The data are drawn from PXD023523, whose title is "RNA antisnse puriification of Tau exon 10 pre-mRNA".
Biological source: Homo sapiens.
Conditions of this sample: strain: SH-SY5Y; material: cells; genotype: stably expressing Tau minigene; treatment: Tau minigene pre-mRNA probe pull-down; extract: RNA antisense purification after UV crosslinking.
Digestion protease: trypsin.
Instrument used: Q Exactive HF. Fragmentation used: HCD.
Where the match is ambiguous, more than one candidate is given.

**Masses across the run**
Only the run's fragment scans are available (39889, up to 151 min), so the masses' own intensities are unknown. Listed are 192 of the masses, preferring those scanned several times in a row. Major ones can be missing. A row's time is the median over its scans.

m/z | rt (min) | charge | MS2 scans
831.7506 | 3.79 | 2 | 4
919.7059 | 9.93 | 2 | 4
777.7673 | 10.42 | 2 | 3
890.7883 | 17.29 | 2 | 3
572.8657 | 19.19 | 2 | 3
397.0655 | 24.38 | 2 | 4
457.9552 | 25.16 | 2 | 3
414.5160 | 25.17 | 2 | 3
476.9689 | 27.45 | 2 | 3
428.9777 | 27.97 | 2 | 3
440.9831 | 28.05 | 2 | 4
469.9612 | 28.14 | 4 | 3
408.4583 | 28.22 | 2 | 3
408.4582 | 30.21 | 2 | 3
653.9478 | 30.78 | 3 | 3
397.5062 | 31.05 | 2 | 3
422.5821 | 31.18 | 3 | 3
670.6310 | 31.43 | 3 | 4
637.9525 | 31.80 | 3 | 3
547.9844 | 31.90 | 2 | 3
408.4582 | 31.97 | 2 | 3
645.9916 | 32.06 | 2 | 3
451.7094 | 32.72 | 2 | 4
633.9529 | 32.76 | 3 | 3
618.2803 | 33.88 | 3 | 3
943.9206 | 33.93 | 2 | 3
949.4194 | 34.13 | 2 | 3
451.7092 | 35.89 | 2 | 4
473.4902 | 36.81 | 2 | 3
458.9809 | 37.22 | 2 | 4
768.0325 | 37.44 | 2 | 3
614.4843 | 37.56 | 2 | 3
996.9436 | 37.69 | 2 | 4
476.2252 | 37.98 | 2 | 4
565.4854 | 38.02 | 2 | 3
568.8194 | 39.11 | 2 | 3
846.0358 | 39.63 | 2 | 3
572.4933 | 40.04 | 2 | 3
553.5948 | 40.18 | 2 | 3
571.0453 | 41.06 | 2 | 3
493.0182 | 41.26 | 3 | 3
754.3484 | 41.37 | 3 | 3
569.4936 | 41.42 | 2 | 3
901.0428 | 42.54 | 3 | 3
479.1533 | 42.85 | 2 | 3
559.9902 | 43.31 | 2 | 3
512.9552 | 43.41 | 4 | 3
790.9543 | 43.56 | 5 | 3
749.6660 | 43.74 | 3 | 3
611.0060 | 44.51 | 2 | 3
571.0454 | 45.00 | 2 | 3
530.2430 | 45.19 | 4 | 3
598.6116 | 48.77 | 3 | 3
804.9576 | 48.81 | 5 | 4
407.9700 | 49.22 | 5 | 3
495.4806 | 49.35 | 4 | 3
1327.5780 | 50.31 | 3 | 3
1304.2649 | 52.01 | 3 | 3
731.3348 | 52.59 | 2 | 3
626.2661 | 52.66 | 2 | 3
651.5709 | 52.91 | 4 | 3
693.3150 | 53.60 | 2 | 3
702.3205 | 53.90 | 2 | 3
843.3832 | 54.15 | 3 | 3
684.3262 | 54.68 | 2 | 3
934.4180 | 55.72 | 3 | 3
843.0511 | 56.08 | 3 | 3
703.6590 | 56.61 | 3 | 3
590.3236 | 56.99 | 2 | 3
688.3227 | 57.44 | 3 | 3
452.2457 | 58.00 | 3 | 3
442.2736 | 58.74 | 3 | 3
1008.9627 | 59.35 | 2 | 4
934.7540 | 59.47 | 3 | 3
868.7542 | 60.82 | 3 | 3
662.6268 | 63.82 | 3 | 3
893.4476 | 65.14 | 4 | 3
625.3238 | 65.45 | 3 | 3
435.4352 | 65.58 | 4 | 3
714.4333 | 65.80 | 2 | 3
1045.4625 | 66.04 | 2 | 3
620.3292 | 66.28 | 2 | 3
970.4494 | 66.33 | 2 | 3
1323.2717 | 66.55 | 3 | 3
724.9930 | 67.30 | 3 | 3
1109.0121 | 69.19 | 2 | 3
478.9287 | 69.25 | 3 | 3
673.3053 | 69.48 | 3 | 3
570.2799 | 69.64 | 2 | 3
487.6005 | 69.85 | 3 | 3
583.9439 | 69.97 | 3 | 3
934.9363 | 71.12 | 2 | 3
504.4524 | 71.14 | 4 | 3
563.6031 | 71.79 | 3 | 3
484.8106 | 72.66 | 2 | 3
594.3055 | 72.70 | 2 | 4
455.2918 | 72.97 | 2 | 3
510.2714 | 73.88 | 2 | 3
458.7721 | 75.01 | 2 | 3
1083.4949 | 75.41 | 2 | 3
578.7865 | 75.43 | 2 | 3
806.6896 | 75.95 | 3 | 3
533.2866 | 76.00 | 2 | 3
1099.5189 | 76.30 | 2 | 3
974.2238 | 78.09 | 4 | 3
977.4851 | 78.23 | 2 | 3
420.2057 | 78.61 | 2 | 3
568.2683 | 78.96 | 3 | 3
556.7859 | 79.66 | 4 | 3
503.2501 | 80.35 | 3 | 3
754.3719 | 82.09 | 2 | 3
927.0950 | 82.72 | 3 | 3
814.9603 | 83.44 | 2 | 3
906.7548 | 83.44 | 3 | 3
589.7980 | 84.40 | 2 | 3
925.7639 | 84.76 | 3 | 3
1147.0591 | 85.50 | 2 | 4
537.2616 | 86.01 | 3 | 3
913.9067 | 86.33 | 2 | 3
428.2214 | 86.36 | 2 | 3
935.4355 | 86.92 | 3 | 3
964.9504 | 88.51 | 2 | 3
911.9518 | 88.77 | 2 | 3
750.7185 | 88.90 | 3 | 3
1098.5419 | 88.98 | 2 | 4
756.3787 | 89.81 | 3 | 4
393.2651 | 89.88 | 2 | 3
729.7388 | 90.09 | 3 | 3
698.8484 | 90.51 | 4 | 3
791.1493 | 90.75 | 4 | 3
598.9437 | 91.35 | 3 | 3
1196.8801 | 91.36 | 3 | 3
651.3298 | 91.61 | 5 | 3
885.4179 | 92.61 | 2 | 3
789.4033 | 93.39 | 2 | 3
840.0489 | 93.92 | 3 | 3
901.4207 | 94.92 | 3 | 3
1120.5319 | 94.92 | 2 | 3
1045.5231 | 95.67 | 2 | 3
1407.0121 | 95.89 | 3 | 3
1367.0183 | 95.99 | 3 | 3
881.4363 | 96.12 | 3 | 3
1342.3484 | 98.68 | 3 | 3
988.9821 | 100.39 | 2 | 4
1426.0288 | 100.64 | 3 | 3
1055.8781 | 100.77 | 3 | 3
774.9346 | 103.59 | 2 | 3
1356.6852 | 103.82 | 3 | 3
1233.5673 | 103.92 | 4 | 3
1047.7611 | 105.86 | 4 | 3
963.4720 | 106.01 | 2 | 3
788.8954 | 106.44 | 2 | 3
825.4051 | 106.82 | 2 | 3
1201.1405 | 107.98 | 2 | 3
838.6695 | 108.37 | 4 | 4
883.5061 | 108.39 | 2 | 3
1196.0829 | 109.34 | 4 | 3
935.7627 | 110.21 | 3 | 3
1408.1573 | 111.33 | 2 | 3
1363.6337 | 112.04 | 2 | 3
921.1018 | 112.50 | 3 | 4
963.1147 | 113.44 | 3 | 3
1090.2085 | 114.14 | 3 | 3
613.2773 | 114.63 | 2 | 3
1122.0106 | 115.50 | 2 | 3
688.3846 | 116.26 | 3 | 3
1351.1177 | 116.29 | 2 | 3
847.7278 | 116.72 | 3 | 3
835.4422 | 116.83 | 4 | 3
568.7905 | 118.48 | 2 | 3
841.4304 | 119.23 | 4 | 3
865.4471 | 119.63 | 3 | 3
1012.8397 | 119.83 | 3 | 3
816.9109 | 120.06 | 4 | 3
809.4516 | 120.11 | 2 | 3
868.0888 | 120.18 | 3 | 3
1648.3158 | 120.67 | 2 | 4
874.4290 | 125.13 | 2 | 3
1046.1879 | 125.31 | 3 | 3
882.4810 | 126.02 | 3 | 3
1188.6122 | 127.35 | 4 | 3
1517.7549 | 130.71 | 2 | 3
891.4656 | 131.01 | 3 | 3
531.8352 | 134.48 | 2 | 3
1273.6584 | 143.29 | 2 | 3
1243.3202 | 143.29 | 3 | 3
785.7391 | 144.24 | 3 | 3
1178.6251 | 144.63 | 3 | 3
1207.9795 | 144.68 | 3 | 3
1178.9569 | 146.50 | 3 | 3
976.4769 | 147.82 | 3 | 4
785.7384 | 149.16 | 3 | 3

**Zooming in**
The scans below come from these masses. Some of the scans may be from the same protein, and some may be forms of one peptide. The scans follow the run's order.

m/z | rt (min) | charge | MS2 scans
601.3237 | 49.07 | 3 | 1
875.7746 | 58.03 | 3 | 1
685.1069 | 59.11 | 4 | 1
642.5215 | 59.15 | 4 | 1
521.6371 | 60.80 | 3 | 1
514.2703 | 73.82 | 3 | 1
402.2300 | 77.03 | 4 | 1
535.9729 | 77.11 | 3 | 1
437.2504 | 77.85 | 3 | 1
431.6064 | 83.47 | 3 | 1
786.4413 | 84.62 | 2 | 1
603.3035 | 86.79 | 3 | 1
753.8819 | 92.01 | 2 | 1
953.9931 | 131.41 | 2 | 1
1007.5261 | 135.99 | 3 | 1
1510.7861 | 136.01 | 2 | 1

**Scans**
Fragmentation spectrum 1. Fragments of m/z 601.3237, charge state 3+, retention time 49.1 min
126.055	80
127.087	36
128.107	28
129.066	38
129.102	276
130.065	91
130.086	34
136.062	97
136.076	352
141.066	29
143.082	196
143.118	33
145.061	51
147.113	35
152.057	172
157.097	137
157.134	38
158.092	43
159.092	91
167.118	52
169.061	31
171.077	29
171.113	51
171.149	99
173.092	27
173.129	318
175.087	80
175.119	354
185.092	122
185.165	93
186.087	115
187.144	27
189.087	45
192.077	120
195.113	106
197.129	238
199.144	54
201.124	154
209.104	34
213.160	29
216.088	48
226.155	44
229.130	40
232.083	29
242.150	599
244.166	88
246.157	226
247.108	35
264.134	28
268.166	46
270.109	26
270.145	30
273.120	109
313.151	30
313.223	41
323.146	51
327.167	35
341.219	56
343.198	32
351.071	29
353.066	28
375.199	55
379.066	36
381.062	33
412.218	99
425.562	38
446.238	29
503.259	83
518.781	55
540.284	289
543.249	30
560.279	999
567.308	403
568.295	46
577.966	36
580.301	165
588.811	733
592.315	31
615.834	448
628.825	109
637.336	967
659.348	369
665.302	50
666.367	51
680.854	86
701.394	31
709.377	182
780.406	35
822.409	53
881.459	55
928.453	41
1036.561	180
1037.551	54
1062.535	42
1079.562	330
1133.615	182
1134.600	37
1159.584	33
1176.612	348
Best match: AAVVTSPPPTTAPHK(carb)ER, 90%
Assigned peaks:
- b2, 143.082
- y1-NH3, 158.092
- y1, 175.119
- y3-H2O++, 229.130
- b3, 242.150
- TAP internal, 270.145
- a4, 313.223
- b4, 341.219
- y9++, 540.284
- y10-NH3++, 580.301
- y10++, 588.811
- y11-NH3++, 628.825
- y11++, 637.336
- y12++, 680.854
- y5, 709.377
- y6, 780.406
- y7, 881.459
- y9-NH3, 1062.535
- y9, 1079.562
- y10-NH3, 1159.584
- y10, 1176.612

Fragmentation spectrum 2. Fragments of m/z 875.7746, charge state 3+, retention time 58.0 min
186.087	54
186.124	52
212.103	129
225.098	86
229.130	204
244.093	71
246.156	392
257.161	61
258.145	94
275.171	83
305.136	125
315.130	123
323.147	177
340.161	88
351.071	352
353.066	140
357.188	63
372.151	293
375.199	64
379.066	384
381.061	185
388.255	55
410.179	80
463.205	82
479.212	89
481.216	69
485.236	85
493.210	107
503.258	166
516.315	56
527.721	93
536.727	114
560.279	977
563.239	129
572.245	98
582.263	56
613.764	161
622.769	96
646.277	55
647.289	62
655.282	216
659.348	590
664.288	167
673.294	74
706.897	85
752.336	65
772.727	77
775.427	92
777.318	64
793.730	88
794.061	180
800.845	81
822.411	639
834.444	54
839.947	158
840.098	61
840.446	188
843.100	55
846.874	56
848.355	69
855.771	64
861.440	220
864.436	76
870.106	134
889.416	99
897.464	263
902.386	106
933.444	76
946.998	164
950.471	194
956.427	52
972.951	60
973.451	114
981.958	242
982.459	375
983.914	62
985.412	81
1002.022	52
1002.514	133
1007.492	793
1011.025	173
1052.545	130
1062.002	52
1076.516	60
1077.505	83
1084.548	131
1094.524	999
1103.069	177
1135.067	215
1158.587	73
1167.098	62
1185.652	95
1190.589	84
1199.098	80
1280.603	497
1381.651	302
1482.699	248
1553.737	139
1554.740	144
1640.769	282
Best match: GK(carb)QTM(ox)QVDEHARPQTTLEQLQK, 85%
Assigned peaks:
- b2-NH3, 212.103
- b2, 229.130
- y2-H2O, 257.161
- y2-NH3, 258.145
- y2, 275.171
- b3-NH3, 340.161
- b3, 357.188
- y3, 388.255
- y4, 516.315
- y12++, 706.897
- y13++, 775.427
- y14++, 839.947
- y14++ isotope, 840.446
- parent-NH3+++, 870.106
- y15++, 897.464
- y16++, 946.998
- y17-H2O++, 1002.022
- y17-NH3++, 1002.514
- y17++, 1011.025
- y18-CH4SO++, 1052.545
- y18++, 1084.548
- y19-CH4SO++, 1103.069
- y19++, 1135.067
- y20-CH4SO++, 1167.098
- y10, 1185.652
- y20-NH3++, 1190.589
- y20++, 1199.098

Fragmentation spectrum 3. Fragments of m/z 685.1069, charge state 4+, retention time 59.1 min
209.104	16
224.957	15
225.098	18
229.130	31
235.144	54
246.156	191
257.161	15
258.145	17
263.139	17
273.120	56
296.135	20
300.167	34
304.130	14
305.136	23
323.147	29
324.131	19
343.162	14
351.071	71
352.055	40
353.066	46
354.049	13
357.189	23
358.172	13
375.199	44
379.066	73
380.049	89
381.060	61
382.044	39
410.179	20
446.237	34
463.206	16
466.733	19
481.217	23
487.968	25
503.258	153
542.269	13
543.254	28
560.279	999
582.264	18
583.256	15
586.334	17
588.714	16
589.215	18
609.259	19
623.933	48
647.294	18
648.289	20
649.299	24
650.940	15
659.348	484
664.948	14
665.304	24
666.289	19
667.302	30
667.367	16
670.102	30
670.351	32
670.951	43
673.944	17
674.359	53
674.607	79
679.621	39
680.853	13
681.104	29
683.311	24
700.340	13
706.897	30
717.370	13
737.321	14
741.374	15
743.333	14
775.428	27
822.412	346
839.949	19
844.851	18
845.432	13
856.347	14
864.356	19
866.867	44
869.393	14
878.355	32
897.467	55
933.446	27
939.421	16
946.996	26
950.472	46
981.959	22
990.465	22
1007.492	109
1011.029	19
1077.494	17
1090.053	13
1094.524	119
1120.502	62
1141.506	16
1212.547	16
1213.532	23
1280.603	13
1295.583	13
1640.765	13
Best match: K(carb)GKQTMQVDEHARPQTTLEQLQK, 35%
Assigned peaks:
- b2, 229.130
- y2-H2O, 257.161
- y2-NH3, 258.145
- b5, 586.334
- y17+++, 674.359
- parent-NH3++++, 680.853
- parent-NH3++++ isotope, 681.104
- b6-NH3, 700.340
- y12++, 706.897
- b6, 717.370
- b19+++, 741.374
- y13++, 775.428
- y14++, 839.949
- b7, 845.432
- y15++, 897.467
- y16++, 946.996
- y17++, 1011.029

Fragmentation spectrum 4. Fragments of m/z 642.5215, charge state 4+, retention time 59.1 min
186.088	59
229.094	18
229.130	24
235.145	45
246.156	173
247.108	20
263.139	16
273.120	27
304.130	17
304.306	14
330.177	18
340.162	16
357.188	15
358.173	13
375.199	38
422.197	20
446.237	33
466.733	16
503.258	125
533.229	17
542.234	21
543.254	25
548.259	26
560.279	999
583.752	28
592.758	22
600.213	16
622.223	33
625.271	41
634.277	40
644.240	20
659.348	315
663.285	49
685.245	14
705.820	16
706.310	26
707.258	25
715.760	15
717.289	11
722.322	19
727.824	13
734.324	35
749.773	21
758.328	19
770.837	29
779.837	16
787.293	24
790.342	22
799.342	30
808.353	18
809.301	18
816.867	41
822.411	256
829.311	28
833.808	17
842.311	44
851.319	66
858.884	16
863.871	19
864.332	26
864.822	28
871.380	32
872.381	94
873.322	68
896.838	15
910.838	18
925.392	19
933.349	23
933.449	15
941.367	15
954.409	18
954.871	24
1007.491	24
Best match: none found

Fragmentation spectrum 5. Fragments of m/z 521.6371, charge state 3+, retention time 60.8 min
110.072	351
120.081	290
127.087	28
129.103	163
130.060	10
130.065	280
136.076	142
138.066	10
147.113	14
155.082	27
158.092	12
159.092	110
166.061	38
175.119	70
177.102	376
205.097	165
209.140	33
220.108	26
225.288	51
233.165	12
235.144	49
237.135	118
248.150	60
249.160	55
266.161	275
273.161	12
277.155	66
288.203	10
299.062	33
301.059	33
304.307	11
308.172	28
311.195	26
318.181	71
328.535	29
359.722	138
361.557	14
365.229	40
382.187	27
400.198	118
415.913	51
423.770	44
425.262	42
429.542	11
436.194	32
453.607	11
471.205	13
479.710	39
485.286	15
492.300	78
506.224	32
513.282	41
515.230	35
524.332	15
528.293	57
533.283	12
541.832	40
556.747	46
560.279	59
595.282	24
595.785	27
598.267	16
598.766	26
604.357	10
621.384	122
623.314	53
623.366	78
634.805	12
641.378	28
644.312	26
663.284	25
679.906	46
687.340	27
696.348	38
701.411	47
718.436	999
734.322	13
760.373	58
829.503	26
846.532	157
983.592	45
Best match: GFIYVHKPPVHIR, 99%
Assigned peaks:
- Imm-H, 110.072
- Imm-F, 120.081
- Imm-Y, 136.076
- y1-NH3, 158.092
- y1, 175.119
- a2, 177.102
- b2, 205.097
- VH-CO internal, 209.140
- VH internal, 237.135
- IY-CO internal, 249.160
- HK internal, 266.161
- IY internal, 277.155
- y2, 288.203
- y5++, 311.195
- b3, 318.181
- y6++, 359.722
- VHK internal, 365.229
- YVH internal, 400.198
- y10+++, 415.913
- y7++, 423.770
- y3, 425.262
- y11+++, 453.607
- y8++, 492.300
- IYVH internal, 513.282
- y4, 524.332
- YVHK internal, 528.293
- y9++, 541.832
- y5-NH3, 604.357
- y5, 621.384
- y10++, 623.366
- y11++, 679.906
- y6-NH3, 701.411
- y6, 718.436
- y7-NH3, 829.503
- y7, 846.532
- y8, 983.592

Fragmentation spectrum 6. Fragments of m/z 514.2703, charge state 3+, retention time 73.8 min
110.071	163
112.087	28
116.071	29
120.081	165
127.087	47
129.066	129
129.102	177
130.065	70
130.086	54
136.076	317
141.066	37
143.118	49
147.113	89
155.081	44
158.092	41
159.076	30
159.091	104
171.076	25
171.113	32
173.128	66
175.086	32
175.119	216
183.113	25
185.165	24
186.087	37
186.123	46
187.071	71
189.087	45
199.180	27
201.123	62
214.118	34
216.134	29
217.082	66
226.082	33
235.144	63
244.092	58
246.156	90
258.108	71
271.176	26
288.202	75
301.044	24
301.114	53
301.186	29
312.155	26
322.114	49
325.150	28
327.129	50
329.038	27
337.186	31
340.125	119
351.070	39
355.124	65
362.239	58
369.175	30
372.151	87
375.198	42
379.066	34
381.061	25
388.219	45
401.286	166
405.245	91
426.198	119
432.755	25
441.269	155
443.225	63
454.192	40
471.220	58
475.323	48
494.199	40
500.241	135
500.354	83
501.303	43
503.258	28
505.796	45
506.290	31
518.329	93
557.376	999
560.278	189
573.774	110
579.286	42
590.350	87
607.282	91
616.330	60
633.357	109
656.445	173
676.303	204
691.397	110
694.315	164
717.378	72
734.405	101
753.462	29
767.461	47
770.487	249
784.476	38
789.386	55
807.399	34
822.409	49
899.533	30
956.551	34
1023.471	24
Best match: SDHPGISITDLSK(carb)K, 90%
Assigned peaks:
- Imm-H, 110.071
- y1-H2O, 129.102
- y1-NH3, 130.086
- y1, 147.113
- y2-NH3, 301.186
- b3-H2O, 322.114
- b3, 340.125
- y3-NH3, 388.219
- y3, 405.245
- b5, 494.199
- y4-NH3, 501.303
- y4, 518.329
- a6, 579.286
- b6, 607.282
- y5-NH3, 616.330
- y5, 633.357
- b7-H2O, 676.303
- b7, 694.315
- y6-NH3, 717.378
- y6, 734.405
- b8-H2O, 789.386
- b8, 807.399
- b10, 1023.471

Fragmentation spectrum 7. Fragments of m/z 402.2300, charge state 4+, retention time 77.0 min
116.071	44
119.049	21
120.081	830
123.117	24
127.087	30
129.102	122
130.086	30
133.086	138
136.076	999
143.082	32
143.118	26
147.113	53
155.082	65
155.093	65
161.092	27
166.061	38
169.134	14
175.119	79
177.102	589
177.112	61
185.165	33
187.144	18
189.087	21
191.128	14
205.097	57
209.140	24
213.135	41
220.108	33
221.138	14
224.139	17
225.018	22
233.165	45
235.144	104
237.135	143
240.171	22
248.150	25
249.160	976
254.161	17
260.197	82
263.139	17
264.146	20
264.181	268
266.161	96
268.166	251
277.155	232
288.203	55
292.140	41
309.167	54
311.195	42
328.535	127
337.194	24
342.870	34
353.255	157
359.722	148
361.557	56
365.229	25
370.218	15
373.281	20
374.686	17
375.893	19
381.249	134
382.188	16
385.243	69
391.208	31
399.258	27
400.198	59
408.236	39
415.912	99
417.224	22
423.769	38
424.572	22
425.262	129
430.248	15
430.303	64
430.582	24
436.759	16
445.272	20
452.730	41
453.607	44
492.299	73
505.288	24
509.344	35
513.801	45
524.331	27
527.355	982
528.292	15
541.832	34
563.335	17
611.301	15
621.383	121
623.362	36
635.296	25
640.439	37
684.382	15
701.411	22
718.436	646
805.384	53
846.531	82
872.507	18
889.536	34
Compared with scan 5, the neutral mass is about 43.00 Da heavier. The peaks in common include that scan's y1, y2, y3, y4, y5, y5++, y6 and y6++. Moved by the same mass, divided by the ion's charge: that scan's y7 to 889.536, y7++ to 445.272, y8++ to 513.801, y9++ to 563.335, y10+++ to 430.248.
Best match: GFIYVHK(carb)PPVHIR, 75% or (carb)-GFIYVHKPPVHIR, 5%
Localization is not certain.
Assigned peaks under the best match:
- Imm-F, 120.081
- Imm-Y, 136.076
- y1, 175.119
- a2, 177.102
- b2, 205.097
- VH-CO internal, 209.140
- y3++, 213.135
- YV-CO internal, 235.144
- VH internal, 237.135
- IY-CO internal, 249.160
- YV internal, 263.139
- IY internal, 277.155
- y2, 288.203
- HK(carb) internal, 309.167
- y5++, 311.195
- y8+++, 342.870
- y6++, 359.722
- y9+++, 375.893
- YVH internal, 400.198
- y3-NH3, 408.236
- y3, 425.262
- y10+++, 430.248
- y10+++ isotope, 430.582
- y7-NH3++, 436.759
- y7++, 445.272
- y8-NH3++, 505.288
- y8++, 513.801
- y4, 524.331
- y9++, 563.335
- y5, 621.383
- y11++, 701.411
- y6, 718.436
- y7-NH3, 872.507
- y7, 889.536

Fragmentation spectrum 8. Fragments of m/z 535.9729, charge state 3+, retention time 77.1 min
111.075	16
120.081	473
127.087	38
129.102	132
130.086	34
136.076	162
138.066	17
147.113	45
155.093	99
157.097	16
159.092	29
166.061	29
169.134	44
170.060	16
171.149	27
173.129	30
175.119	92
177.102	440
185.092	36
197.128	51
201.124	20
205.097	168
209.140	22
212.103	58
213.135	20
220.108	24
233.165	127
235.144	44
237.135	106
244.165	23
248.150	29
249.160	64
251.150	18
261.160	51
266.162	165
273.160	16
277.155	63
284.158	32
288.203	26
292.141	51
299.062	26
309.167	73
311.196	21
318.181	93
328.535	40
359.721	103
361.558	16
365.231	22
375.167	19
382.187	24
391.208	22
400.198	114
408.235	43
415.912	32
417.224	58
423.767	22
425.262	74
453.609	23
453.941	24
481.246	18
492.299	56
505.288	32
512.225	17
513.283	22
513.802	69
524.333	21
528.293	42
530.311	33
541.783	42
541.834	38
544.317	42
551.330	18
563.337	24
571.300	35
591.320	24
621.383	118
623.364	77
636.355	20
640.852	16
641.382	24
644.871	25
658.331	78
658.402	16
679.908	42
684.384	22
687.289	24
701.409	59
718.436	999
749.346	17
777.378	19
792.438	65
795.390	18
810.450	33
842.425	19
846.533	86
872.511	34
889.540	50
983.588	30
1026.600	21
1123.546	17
Against scan 5, the neutral mass is about 43.01 Da heavier. Shared peaks include scan 5's y1, y2, y3, y4, y5, y5++, y6 and y6++. Shifted by that mass, divided by the ion's charge: that scan's y7 to 889.540, y8 to 1026.600, y8++ to 513.802, y9++ to 563.337, y10++ to 644.871.
Best match: GFIYVHK(carb)PPVHIR, 80%
Assigned peaks:
- Imm-F, 120.081
- Imm-Y, 136.076
- PV-CO internal, 169.134
- y1, 175.119
- a2, 177.102
- PV internal, 197.128
- b2, 205.097
- VH-CO internal, 209.140
- y3++, 213.135
- FI-CO internal, 233.165
- VH internal, 237.135
- IY-CO internal, 249.160
- HI internal, 251.150
- FI internal, 261.160
- IY internal, 277.155
- y2, 288.203
- HK(carb) internal, 309.167
- y5++, 311.196
- b3, 318.181
- y6++, 359.721
- YVH internal, 400.198
- y3-NH3, 408.235
- y3, 425.262
- b4, 481.246
- y8-NH3++, 505.288
- IYVH internal, 513.283
- y8++, 513.802
- y4, 524.333
- y9++, 563.337
- YVHK(carb) internal, 571.300
- y5, 621.383
- y10-NH3++, 636.355
- y10++, 644.871
- y11++, 701.409
- y6, 718.436
- y7-NH3, 872.511
- y7, 889.540
- y8, 1026.600

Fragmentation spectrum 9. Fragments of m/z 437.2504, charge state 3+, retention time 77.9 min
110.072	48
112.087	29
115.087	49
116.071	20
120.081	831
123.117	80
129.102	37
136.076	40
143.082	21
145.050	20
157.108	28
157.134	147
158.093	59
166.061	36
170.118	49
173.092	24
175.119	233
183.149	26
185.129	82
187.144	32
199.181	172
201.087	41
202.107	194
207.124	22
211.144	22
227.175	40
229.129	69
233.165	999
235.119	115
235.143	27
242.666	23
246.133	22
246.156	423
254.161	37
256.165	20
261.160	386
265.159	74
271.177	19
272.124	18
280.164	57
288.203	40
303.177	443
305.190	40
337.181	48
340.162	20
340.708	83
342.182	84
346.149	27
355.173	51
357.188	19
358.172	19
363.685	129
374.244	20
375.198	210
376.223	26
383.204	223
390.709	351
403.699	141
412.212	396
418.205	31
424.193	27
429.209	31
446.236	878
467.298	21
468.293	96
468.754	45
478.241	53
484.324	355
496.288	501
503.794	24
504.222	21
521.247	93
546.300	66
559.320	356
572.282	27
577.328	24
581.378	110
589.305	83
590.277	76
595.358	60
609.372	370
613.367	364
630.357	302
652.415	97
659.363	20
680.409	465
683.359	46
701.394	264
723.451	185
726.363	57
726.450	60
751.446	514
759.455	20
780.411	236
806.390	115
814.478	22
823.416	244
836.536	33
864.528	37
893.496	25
Best match: LFLLPHK(carb)DQR, 90%
Assigned peaks:
- Imm-H, 110.072
- Imm-R-NH3, 112.087
- Imm-F, 120.081
- y1-H2O, 157.108
- y1-NH3, 158.093
- y1, 175.119
- a2, 233.165
- b2, 261.160
- y2, 303.177
- y5-NH3++, 355.173
- y5++, 363.685
- b3, 374.244
- y6-NH3++, 403.699
- y6++, 412.212
- y3, 418.205
- HK(carb)D internal, 424.193
- y7++, 468.754
- PHK(carb)D internal, 521.247
- y4-NH3, 572.282
- y4, 589.305
- y5, 726.363
- y6-NH3, 806.390
- y6, 823.416

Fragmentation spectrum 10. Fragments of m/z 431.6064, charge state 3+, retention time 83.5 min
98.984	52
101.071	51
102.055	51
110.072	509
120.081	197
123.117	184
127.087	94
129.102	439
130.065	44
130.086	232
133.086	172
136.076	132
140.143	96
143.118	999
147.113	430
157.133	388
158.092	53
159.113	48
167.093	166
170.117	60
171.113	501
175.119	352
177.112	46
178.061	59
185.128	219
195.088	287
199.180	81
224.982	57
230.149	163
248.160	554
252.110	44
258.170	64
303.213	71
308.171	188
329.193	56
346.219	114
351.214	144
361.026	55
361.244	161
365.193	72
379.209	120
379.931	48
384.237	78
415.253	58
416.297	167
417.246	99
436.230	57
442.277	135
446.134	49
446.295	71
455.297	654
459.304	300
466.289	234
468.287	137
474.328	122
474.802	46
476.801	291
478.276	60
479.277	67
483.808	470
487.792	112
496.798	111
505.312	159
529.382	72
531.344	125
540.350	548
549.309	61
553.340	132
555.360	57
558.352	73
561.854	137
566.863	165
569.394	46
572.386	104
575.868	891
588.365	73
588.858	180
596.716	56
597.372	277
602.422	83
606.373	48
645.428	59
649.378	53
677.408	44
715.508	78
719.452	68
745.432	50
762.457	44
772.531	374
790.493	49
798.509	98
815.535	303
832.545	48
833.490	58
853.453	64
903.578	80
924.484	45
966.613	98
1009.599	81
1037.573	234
Best match: VALGHGLK(carb)LLTK, 70%
Assigned peaks:
- Imm-H, 110.072
- y1-H2O, 129.102
- y1-NH3, 130.086
- a2, 143.118
- y1, 147.113
- b2, 171.113
- y2-H2O, 230.149
- y2, 248.160
- GHG internal, 252.110
- LGH internal, 308.171
- y3, 361.244
- LGHG internal, 365.193
- ALGH internal, 379.209
- GLK(carb)L internal, 455.297
- y8-NH3++, 468.287
- y4, 474.328
- y8++, 476.801
- b5, 478.276
- y9-NH3++, 496.798
- y9++, 505.312
- y10-NH3++, 553.340
- y10++, 561.854
- y11-H2O++, 588.365
- y11-NH3++, 588.858
- y11++, 597.372
- y5, 645.428
- y7-NH3, 798.509
- y7, 815.535

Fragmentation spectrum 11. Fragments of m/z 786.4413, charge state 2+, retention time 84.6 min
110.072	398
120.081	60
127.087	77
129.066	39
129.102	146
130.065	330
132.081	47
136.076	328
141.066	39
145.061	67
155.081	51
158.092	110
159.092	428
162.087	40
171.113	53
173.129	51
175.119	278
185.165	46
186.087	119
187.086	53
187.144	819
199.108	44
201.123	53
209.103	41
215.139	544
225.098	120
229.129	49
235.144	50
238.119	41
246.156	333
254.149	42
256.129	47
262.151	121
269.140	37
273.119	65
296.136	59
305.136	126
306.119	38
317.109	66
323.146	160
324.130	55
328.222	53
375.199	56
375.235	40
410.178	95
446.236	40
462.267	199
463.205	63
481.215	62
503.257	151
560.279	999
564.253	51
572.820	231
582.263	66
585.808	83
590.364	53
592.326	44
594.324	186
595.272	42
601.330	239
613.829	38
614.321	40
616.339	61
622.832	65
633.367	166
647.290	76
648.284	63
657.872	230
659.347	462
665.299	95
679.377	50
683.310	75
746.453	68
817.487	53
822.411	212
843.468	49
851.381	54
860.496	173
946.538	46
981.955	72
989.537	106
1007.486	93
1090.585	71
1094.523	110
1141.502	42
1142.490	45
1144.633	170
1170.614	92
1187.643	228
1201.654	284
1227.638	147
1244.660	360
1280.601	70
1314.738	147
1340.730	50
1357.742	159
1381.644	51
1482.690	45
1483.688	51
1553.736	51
Best match: TILGPTENIK(carb)SISR, 90%
Assigned peaks:
- y1-NH3, 158.092
- y1, 175.119
- a2, 187.144
- b2, 215.139
- GPT-H2O internal, 238.119
- GPT internal, 256.129
- y2, 262.151
- b3, 328.222
- y3, 375.235
- y4, 462.267
- y10-NH3++, 585.808
- y10++, 594.324
- y11-H2O++, 613.829
- y11-NH3++, 614.321
- y5-NH3, 616.339
- y11++, 622.832
- y5, 633.367
- y12++, 679.377
- y6, 746.453
- y7-NH3, 843.468
- y7, 860.496
- y8, 989.537
- y9, 1090.585
- y10-NH3, 1170.614
- y10, 1187.643
- y11-NH3, 1227.638
- y11, 1244.660
- y12, 1357.742

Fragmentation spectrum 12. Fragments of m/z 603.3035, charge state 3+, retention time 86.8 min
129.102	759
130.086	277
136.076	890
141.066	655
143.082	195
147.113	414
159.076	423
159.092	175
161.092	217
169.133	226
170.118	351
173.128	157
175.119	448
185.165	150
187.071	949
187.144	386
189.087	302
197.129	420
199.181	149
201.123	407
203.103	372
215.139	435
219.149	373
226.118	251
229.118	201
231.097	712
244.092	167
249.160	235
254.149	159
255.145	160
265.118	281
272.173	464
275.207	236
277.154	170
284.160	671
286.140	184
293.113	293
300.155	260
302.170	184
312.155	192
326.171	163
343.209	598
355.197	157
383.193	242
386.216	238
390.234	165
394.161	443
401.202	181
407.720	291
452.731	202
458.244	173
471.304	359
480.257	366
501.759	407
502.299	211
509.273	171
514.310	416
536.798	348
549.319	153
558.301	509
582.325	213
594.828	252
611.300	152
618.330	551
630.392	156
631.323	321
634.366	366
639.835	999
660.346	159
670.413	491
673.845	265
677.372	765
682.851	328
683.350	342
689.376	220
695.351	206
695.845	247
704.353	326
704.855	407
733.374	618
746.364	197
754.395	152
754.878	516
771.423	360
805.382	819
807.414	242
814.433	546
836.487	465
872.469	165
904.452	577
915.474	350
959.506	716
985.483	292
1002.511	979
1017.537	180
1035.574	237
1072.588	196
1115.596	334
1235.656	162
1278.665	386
Best match: ADLTEYLSTHYK(carb)APR, 80%
Assigned peaks:
- Imm-Y, 136.076
- a2, 159.076
- y1, 175.119
- b2, 187.071
- y2-NH3, 255.145
- y2, 272.173
- LST-H2O internal, 284.160
- b3, 300.155
- LST internal, 302.170
- y3, 343.209
- b4-H2O, 383.193
- TEY internal, 394.161
- b4, 401.202
- y6++, 407.720
- y7++, 458.244
- y8++, 501.759
- y4, 514.310
- y9++, 558.301
- y10-NH3++, 631.323
- y10++, 639.835
- y5-NH3, 660.346
- y5, 677.372
- y11-H2O++, 695.351
- y11-NH3++, 695.845
- y11++, 704.353
- y11++ isotope, 704.855
- y12-NH3++, 746.364
- y12++, 754.878
- y6, 814.433
- parent++, 904.452
- y7, 915.474
- y8-NH3, 985.483
- y8, 1002.511
- y9, 1115.596
- y10, 1278.665

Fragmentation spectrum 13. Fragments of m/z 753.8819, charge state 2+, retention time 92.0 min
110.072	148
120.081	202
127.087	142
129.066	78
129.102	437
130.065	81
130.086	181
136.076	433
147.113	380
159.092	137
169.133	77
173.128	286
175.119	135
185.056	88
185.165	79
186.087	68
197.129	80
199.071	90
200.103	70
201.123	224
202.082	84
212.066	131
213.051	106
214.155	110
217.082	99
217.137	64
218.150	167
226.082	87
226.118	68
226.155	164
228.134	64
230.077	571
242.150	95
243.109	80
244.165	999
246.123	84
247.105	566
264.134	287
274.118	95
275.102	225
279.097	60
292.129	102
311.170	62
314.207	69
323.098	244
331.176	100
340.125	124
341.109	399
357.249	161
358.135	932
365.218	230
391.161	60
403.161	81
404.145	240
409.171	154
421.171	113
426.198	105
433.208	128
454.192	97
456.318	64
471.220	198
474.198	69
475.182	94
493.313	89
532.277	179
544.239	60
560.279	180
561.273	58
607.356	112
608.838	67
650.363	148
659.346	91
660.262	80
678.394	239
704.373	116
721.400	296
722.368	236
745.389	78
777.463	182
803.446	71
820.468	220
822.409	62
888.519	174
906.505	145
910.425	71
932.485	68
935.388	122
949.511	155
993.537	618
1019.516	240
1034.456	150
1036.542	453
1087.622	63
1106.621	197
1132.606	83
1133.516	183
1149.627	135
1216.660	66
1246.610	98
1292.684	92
Best match: DNQLSEVANK(carb)FAK, 65%
Assigned peaks:
- Imm-F, 120.081
- y1-H2O, 129.102
- y1-NH3, 130.086
- y1, 147.113
- y2-NH3, 201.123
- a2, 202.082
- b2-H2O, 212.066
- b2-NH3, 213.051
- y2, 218.150
- b2, 230.077
- b3-H2O, 340.125
- b3-NH3, 341.109
- b3, 358.135
- y3, 365.218
- b4-NH3, 454.192
- b4, 471.220
- y5, 650.363
- y6-NH3, 704.373
- y6, 721.400
- y7-NH3, 803.446
- y7, 820.468
- y8-NH3, 932.485
- y8, 949.511
- y9-NH3, 1019.516
- y9, 1036.542
- y10-NH3, 1132.606
- y10, 1149.627

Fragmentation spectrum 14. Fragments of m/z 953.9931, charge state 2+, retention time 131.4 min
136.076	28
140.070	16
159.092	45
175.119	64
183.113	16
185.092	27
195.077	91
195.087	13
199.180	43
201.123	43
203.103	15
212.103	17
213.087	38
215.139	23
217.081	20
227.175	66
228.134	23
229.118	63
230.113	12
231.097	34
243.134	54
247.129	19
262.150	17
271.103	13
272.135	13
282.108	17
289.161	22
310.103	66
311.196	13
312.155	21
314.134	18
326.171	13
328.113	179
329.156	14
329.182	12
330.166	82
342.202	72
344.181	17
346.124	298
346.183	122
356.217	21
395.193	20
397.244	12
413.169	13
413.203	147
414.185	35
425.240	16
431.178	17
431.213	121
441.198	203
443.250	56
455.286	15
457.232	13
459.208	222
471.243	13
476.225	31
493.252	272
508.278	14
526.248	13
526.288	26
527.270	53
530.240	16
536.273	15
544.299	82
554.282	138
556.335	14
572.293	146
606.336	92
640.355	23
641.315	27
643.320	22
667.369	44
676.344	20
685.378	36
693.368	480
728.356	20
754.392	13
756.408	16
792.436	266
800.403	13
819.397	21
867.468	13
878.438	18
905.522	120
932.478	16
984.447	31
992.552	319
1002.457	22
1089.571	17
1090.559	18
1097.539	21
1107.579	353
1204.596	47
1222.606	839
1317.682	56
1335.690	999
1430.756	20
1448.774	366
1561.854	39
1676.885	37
Best match: ETDLLLDDSLVSIFGNR, 99%
Assigned peaks:
- y1, 175.119
- SL-H2O internal, 183.113
- LL-CO internal, 199.180
- SL internal, 201.123
- a2, 203.103
- b2-H2O, 213.087
- TD internal, 217.081
- LL internal, 227.175
- DL internal, 229.118
- b2, 231.097
- y2-NH3, 272.135
- y2, 289.161
- TDL-H2O internal, 312.155
- b3-H2O, 328.113
- y3-NH3, 329.156
- TDL internal, 330.166
- DLL internal, 342.202
- b3, 346.124
- y3, 346.183
- LDDS internal, 431.178
- a4, 431.213
- b4-H2O, 441.198
- TDLL internal, 443.250
- DLLL internal, 455.286
- LLDD internal, 457.232
- b4, 459.208
- y4-NH3, 476.225
- y4, 493.252
- a5, 544.299
- b5-H2O, 554.282
- b5, 572.293
- y5, 606.336
- b6-H2O, 667.369
- y6-NH3, 676.344
- b6, 685.378
- y6, 693.368
- y7, 792.436
- b7, 800.403
- y8, 905.522
- b9-H2O, 984.447
- y9, 992.552
- b9, 1002.457
- y10-H2O, 1089.571
- y10-NH3, 1090.559
- b10-H2O, 1097.539
- y10, 1107.579
- y11-H2O, 1204.596
- y11, 1222.606
- y12-H2O, 1317.682
- y12, 1335.690
- y13-H2O, 1430.756
- y13, 1448.774
- y14, 1561.854
- y15, 1676.885

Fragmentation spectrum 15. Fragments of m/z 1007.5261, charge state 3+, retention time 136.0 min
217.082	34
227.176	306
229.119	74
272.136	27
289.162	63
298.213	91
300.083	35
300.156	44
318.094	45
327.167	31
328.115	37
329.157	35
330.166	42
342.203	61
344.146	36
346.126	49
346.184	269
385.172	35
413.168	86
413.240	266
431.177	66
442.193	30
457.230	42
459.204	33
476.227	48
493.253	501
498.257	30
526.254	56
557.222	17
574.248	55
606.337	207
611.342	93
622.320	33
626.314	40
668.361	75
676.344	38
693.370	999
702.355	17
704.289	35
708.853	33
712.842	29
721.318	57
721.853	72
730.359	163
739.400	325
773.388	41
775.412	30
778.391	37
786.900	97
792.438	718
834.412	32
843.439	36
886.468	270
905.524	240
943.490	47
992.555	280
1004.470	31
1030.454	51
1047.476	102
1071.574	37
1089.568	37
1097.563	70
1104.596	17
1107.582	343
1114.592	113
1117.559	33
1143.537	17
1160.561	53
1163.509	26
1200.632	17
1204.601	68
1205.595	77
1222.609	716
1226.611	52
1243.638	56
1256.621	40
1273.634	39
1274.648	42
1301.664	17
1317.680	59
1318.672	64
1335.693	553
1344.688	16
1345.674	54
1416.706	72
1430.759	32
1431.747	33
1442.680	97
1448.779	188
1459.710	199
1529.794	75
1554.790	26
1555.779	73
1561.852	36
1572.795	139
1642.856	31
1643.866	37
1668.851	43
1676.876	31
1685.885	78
Compared with scan 14, this peptide measures about 1113.58 Da heavier. Shared peaks include that scan's y8, y9, y10, y11, y12, y13, y14 and y15. Shifted by that mass: scan 14's b2 to 1344.688 (b13 here), b3 to 1459.710 (b14 here), b4 to 1572.795 (b15 here), b5 to 1685.885 (b16 here).
Best match: LLADPTGAFGK(carb)ETDLLLDDSLVSIFGNR, 90%
Assigned peaks:
- TD internal, 217.082
- b2, 227.176
- DL internal, 229.119
- y2-NH3, 272.136
- y2, 289.162
- b3, 298.213
- DDS-H2O internal, 300.083
- LAD internal, 300.156
- DDS internal, 318.094
- PTGA internal, 327.167
- ETD-H2O internal, 328.115
- y3-NH3, 329.157
- TDL internal, 330.166
- DLL internal, 342.203
- LDD internal, 344.146
- ETD internal, 346.126
- y3, 346.184
- ADPT internal, 385.172
- b4, 413.240
- LDDS internal, 431.177
- LLDD internal, 457.230
- y4-NH3, 476.227
- y4, 493.253
- y5, 606.337
- b6, 611.342
- b12++, 622.320
- b7, 668.361
- y6-NH3, 676.344
- y6, 693.370
- b14++, 730.359
- b8, 739.400
- y7-NH3, 775.412
- b15-NH3++, 778.391
- b15++, 786.900
- y7, 792.438
- b16++, 843.439
- b9, 886.468
- y8, 905.524
- b10, 943.490
- y9, 992.555
- y10-H2O, 1089.568
- b11-NH3, 1097.563
- y10, 1107.582
- b11, 1114.592
- y11-H2O, 1204.601
- y11-H2O isotope, 1205.595
- y11, 1222.609
- b12-NH3, 1226.611
- b12, 1243.638
- y12-H2O, 1317.680
- y12-NH3, 1318.672
- y12, 1335.693
- b13, 1344.688
- y13-H2O, 1430.759
- y13-NH3, 1431.747
- b14-NH3, 1442.680
- y13, 1448.779
- b14, 1459.710
- b15-H2O, 1554.790
- b15-NH3, 1555.779
- y14, 1561.852
- b15, 1572.795
- b16-NH3, 1668.851
- y15, 1676.876
- b16, 1685.885

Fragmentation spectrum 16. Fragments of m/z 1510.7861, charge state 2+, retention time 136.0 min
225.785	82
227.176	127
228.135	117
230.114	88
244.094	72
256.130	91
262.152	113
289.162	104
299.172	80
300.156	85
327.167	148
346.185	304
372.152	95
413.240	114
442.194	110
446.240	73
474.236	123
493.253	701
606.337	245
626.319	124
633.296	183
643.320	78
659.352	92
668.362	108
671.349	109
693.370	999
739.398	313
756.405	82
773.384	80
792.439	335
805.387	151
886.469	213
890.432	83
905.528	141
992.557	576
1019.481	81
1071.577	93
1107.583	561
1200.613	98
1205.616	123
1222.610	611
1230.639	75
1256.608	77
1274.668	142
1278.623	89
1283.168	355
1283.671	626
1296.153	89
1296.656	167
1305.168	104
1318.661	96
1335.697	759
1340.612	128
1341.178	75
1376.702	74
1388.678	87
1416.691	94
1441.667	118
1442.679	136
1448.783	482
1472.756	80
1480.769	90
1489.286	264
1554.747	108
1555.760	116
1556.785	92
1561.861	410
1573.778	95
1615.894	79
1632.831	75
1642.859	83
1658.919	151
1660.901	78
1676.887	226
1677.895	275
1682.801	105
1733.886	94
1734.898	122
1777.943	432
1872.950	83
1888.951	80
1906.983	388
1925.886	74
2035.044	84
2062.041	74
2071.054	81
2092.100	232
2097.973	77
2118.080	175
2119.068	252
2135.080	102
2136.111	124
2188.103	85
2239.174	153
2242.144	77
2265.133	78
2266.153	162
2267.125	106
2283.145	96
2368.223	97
Same neutral mass as scan 15, at another charge and at about the same time. The peaks in common include that scan's y8, y9, y10, y11, y12, y13, y14 and y15.
Best match: LLADPTGAFGK(carb)ETDLLLDDSLVSIFGNR, 90%
Assigned peaks:
- b2, 227.176
- TGA internal, 230.114
- PTG internal, 256.130
- y2, 289.162
- LAD internal, 300.156
- PTGA internal, 327.167
- y3, 346.185
- b4, 413.240
- PTGAF internal, 474.236
- y4, 493.253
- y5, 606.337
- b7, 668.362
- y6, 693.370
- b8, 739.398
- y7, 792.439
- b9, 886.469
- y8, 905.528
- y9, 992.557
- y10, 1107.583
- y22++, 1205.616
- y11, 1222.610
- y24-NH3++, 1296.153
- y24-NH3++ isotope, 1296.656
- y12-NH3, 1318.661
- y12, 1335.697
- b14-NH3, 1442.679
- y13, 1448.783
- b15-NH3, 1555.760
- y14, 1561.861
- y15, 1676.887
- y15 isotope, 1677.895
- y16, 1777.943
- y17-H2O, 1888.951
- y17, 1906.983
- y19-NH3, 2118.080
- y19-NH3 isotope, 2119.068
- y20-NH3, 2265.133
- y20-NH3 isotope, 2266.153

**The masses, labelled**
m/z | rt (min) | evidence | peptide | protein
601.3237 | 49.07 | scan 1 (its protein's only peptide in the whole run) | AAVVTSPPPTTAPHK(carb)ER | ADD1 (rests on one peptide)
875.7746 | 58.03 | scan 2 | GK(carb)QTM(ox)QVDEHARPQTTLEQLQK | ACAA2
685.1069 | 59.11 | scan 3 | K(carb)GKQTMQVDEHARPQTTLEQLQK (only a guess) | ACAA2, if the peptide is right
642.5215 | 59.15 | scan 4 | no label | -
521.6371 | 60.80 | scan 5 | GFIYVHKPPVHIR | SSRP1
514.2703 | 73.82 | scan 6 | SDHPGISITDLSK(carb)K | SSRP1
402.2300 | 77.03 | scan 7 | GFIYVHK(carb)PPVHIR (site uncertain) | SSRP1
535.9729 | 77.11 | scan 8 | GFIYVHK(carb)PPVHIR (uncertain) | SSRP1, if the peptide is right
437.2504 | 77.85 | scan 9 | LFLLPHK(carb)DQR | SSRP1
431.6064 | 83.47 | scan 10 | VALGHGLK(carb)LLTK (uncertain) | SSRP1, if the peptide is right
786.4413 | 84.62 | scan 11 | TILGPTENIK(carb)SISR | PMPCB
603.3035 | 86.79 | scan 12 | ADLTEYLSTHYK(carb)APR (uncertain) | UQCRC1, if the peptide is right
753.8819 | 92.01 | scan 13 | DNQLSEVANK(carb)FAK (uncertain) | NOLC1, if the peptide is right
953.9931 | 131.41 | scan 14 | ETDLLLDDSLVSIFGNR | PRDX5
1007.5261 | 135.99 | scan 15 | LLADPTGAFGK(carb)ETDLLLDDSLVSIFGNR | PRDX5
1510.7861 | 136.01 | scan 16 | LLADPTGAFGK(carb)ETDLLLDDSLVSIFGNR | PRDX5

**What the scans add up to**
- Scans 5, 6, 7 and 9: 3 peptides of FACT complex subunit SSRP1 (SSRP1, Q08945). These scans cover residues 242-251, 358-370 and 567-580 of its 709 residues. Scans 8 and 10 may belong here too.
- Scans 14, 15 and 16: 2 peptides of Peroxiredoxin-5, mitochondrial (PRDX5, P30044). These scans cover residues 149-176 of its 214 residues.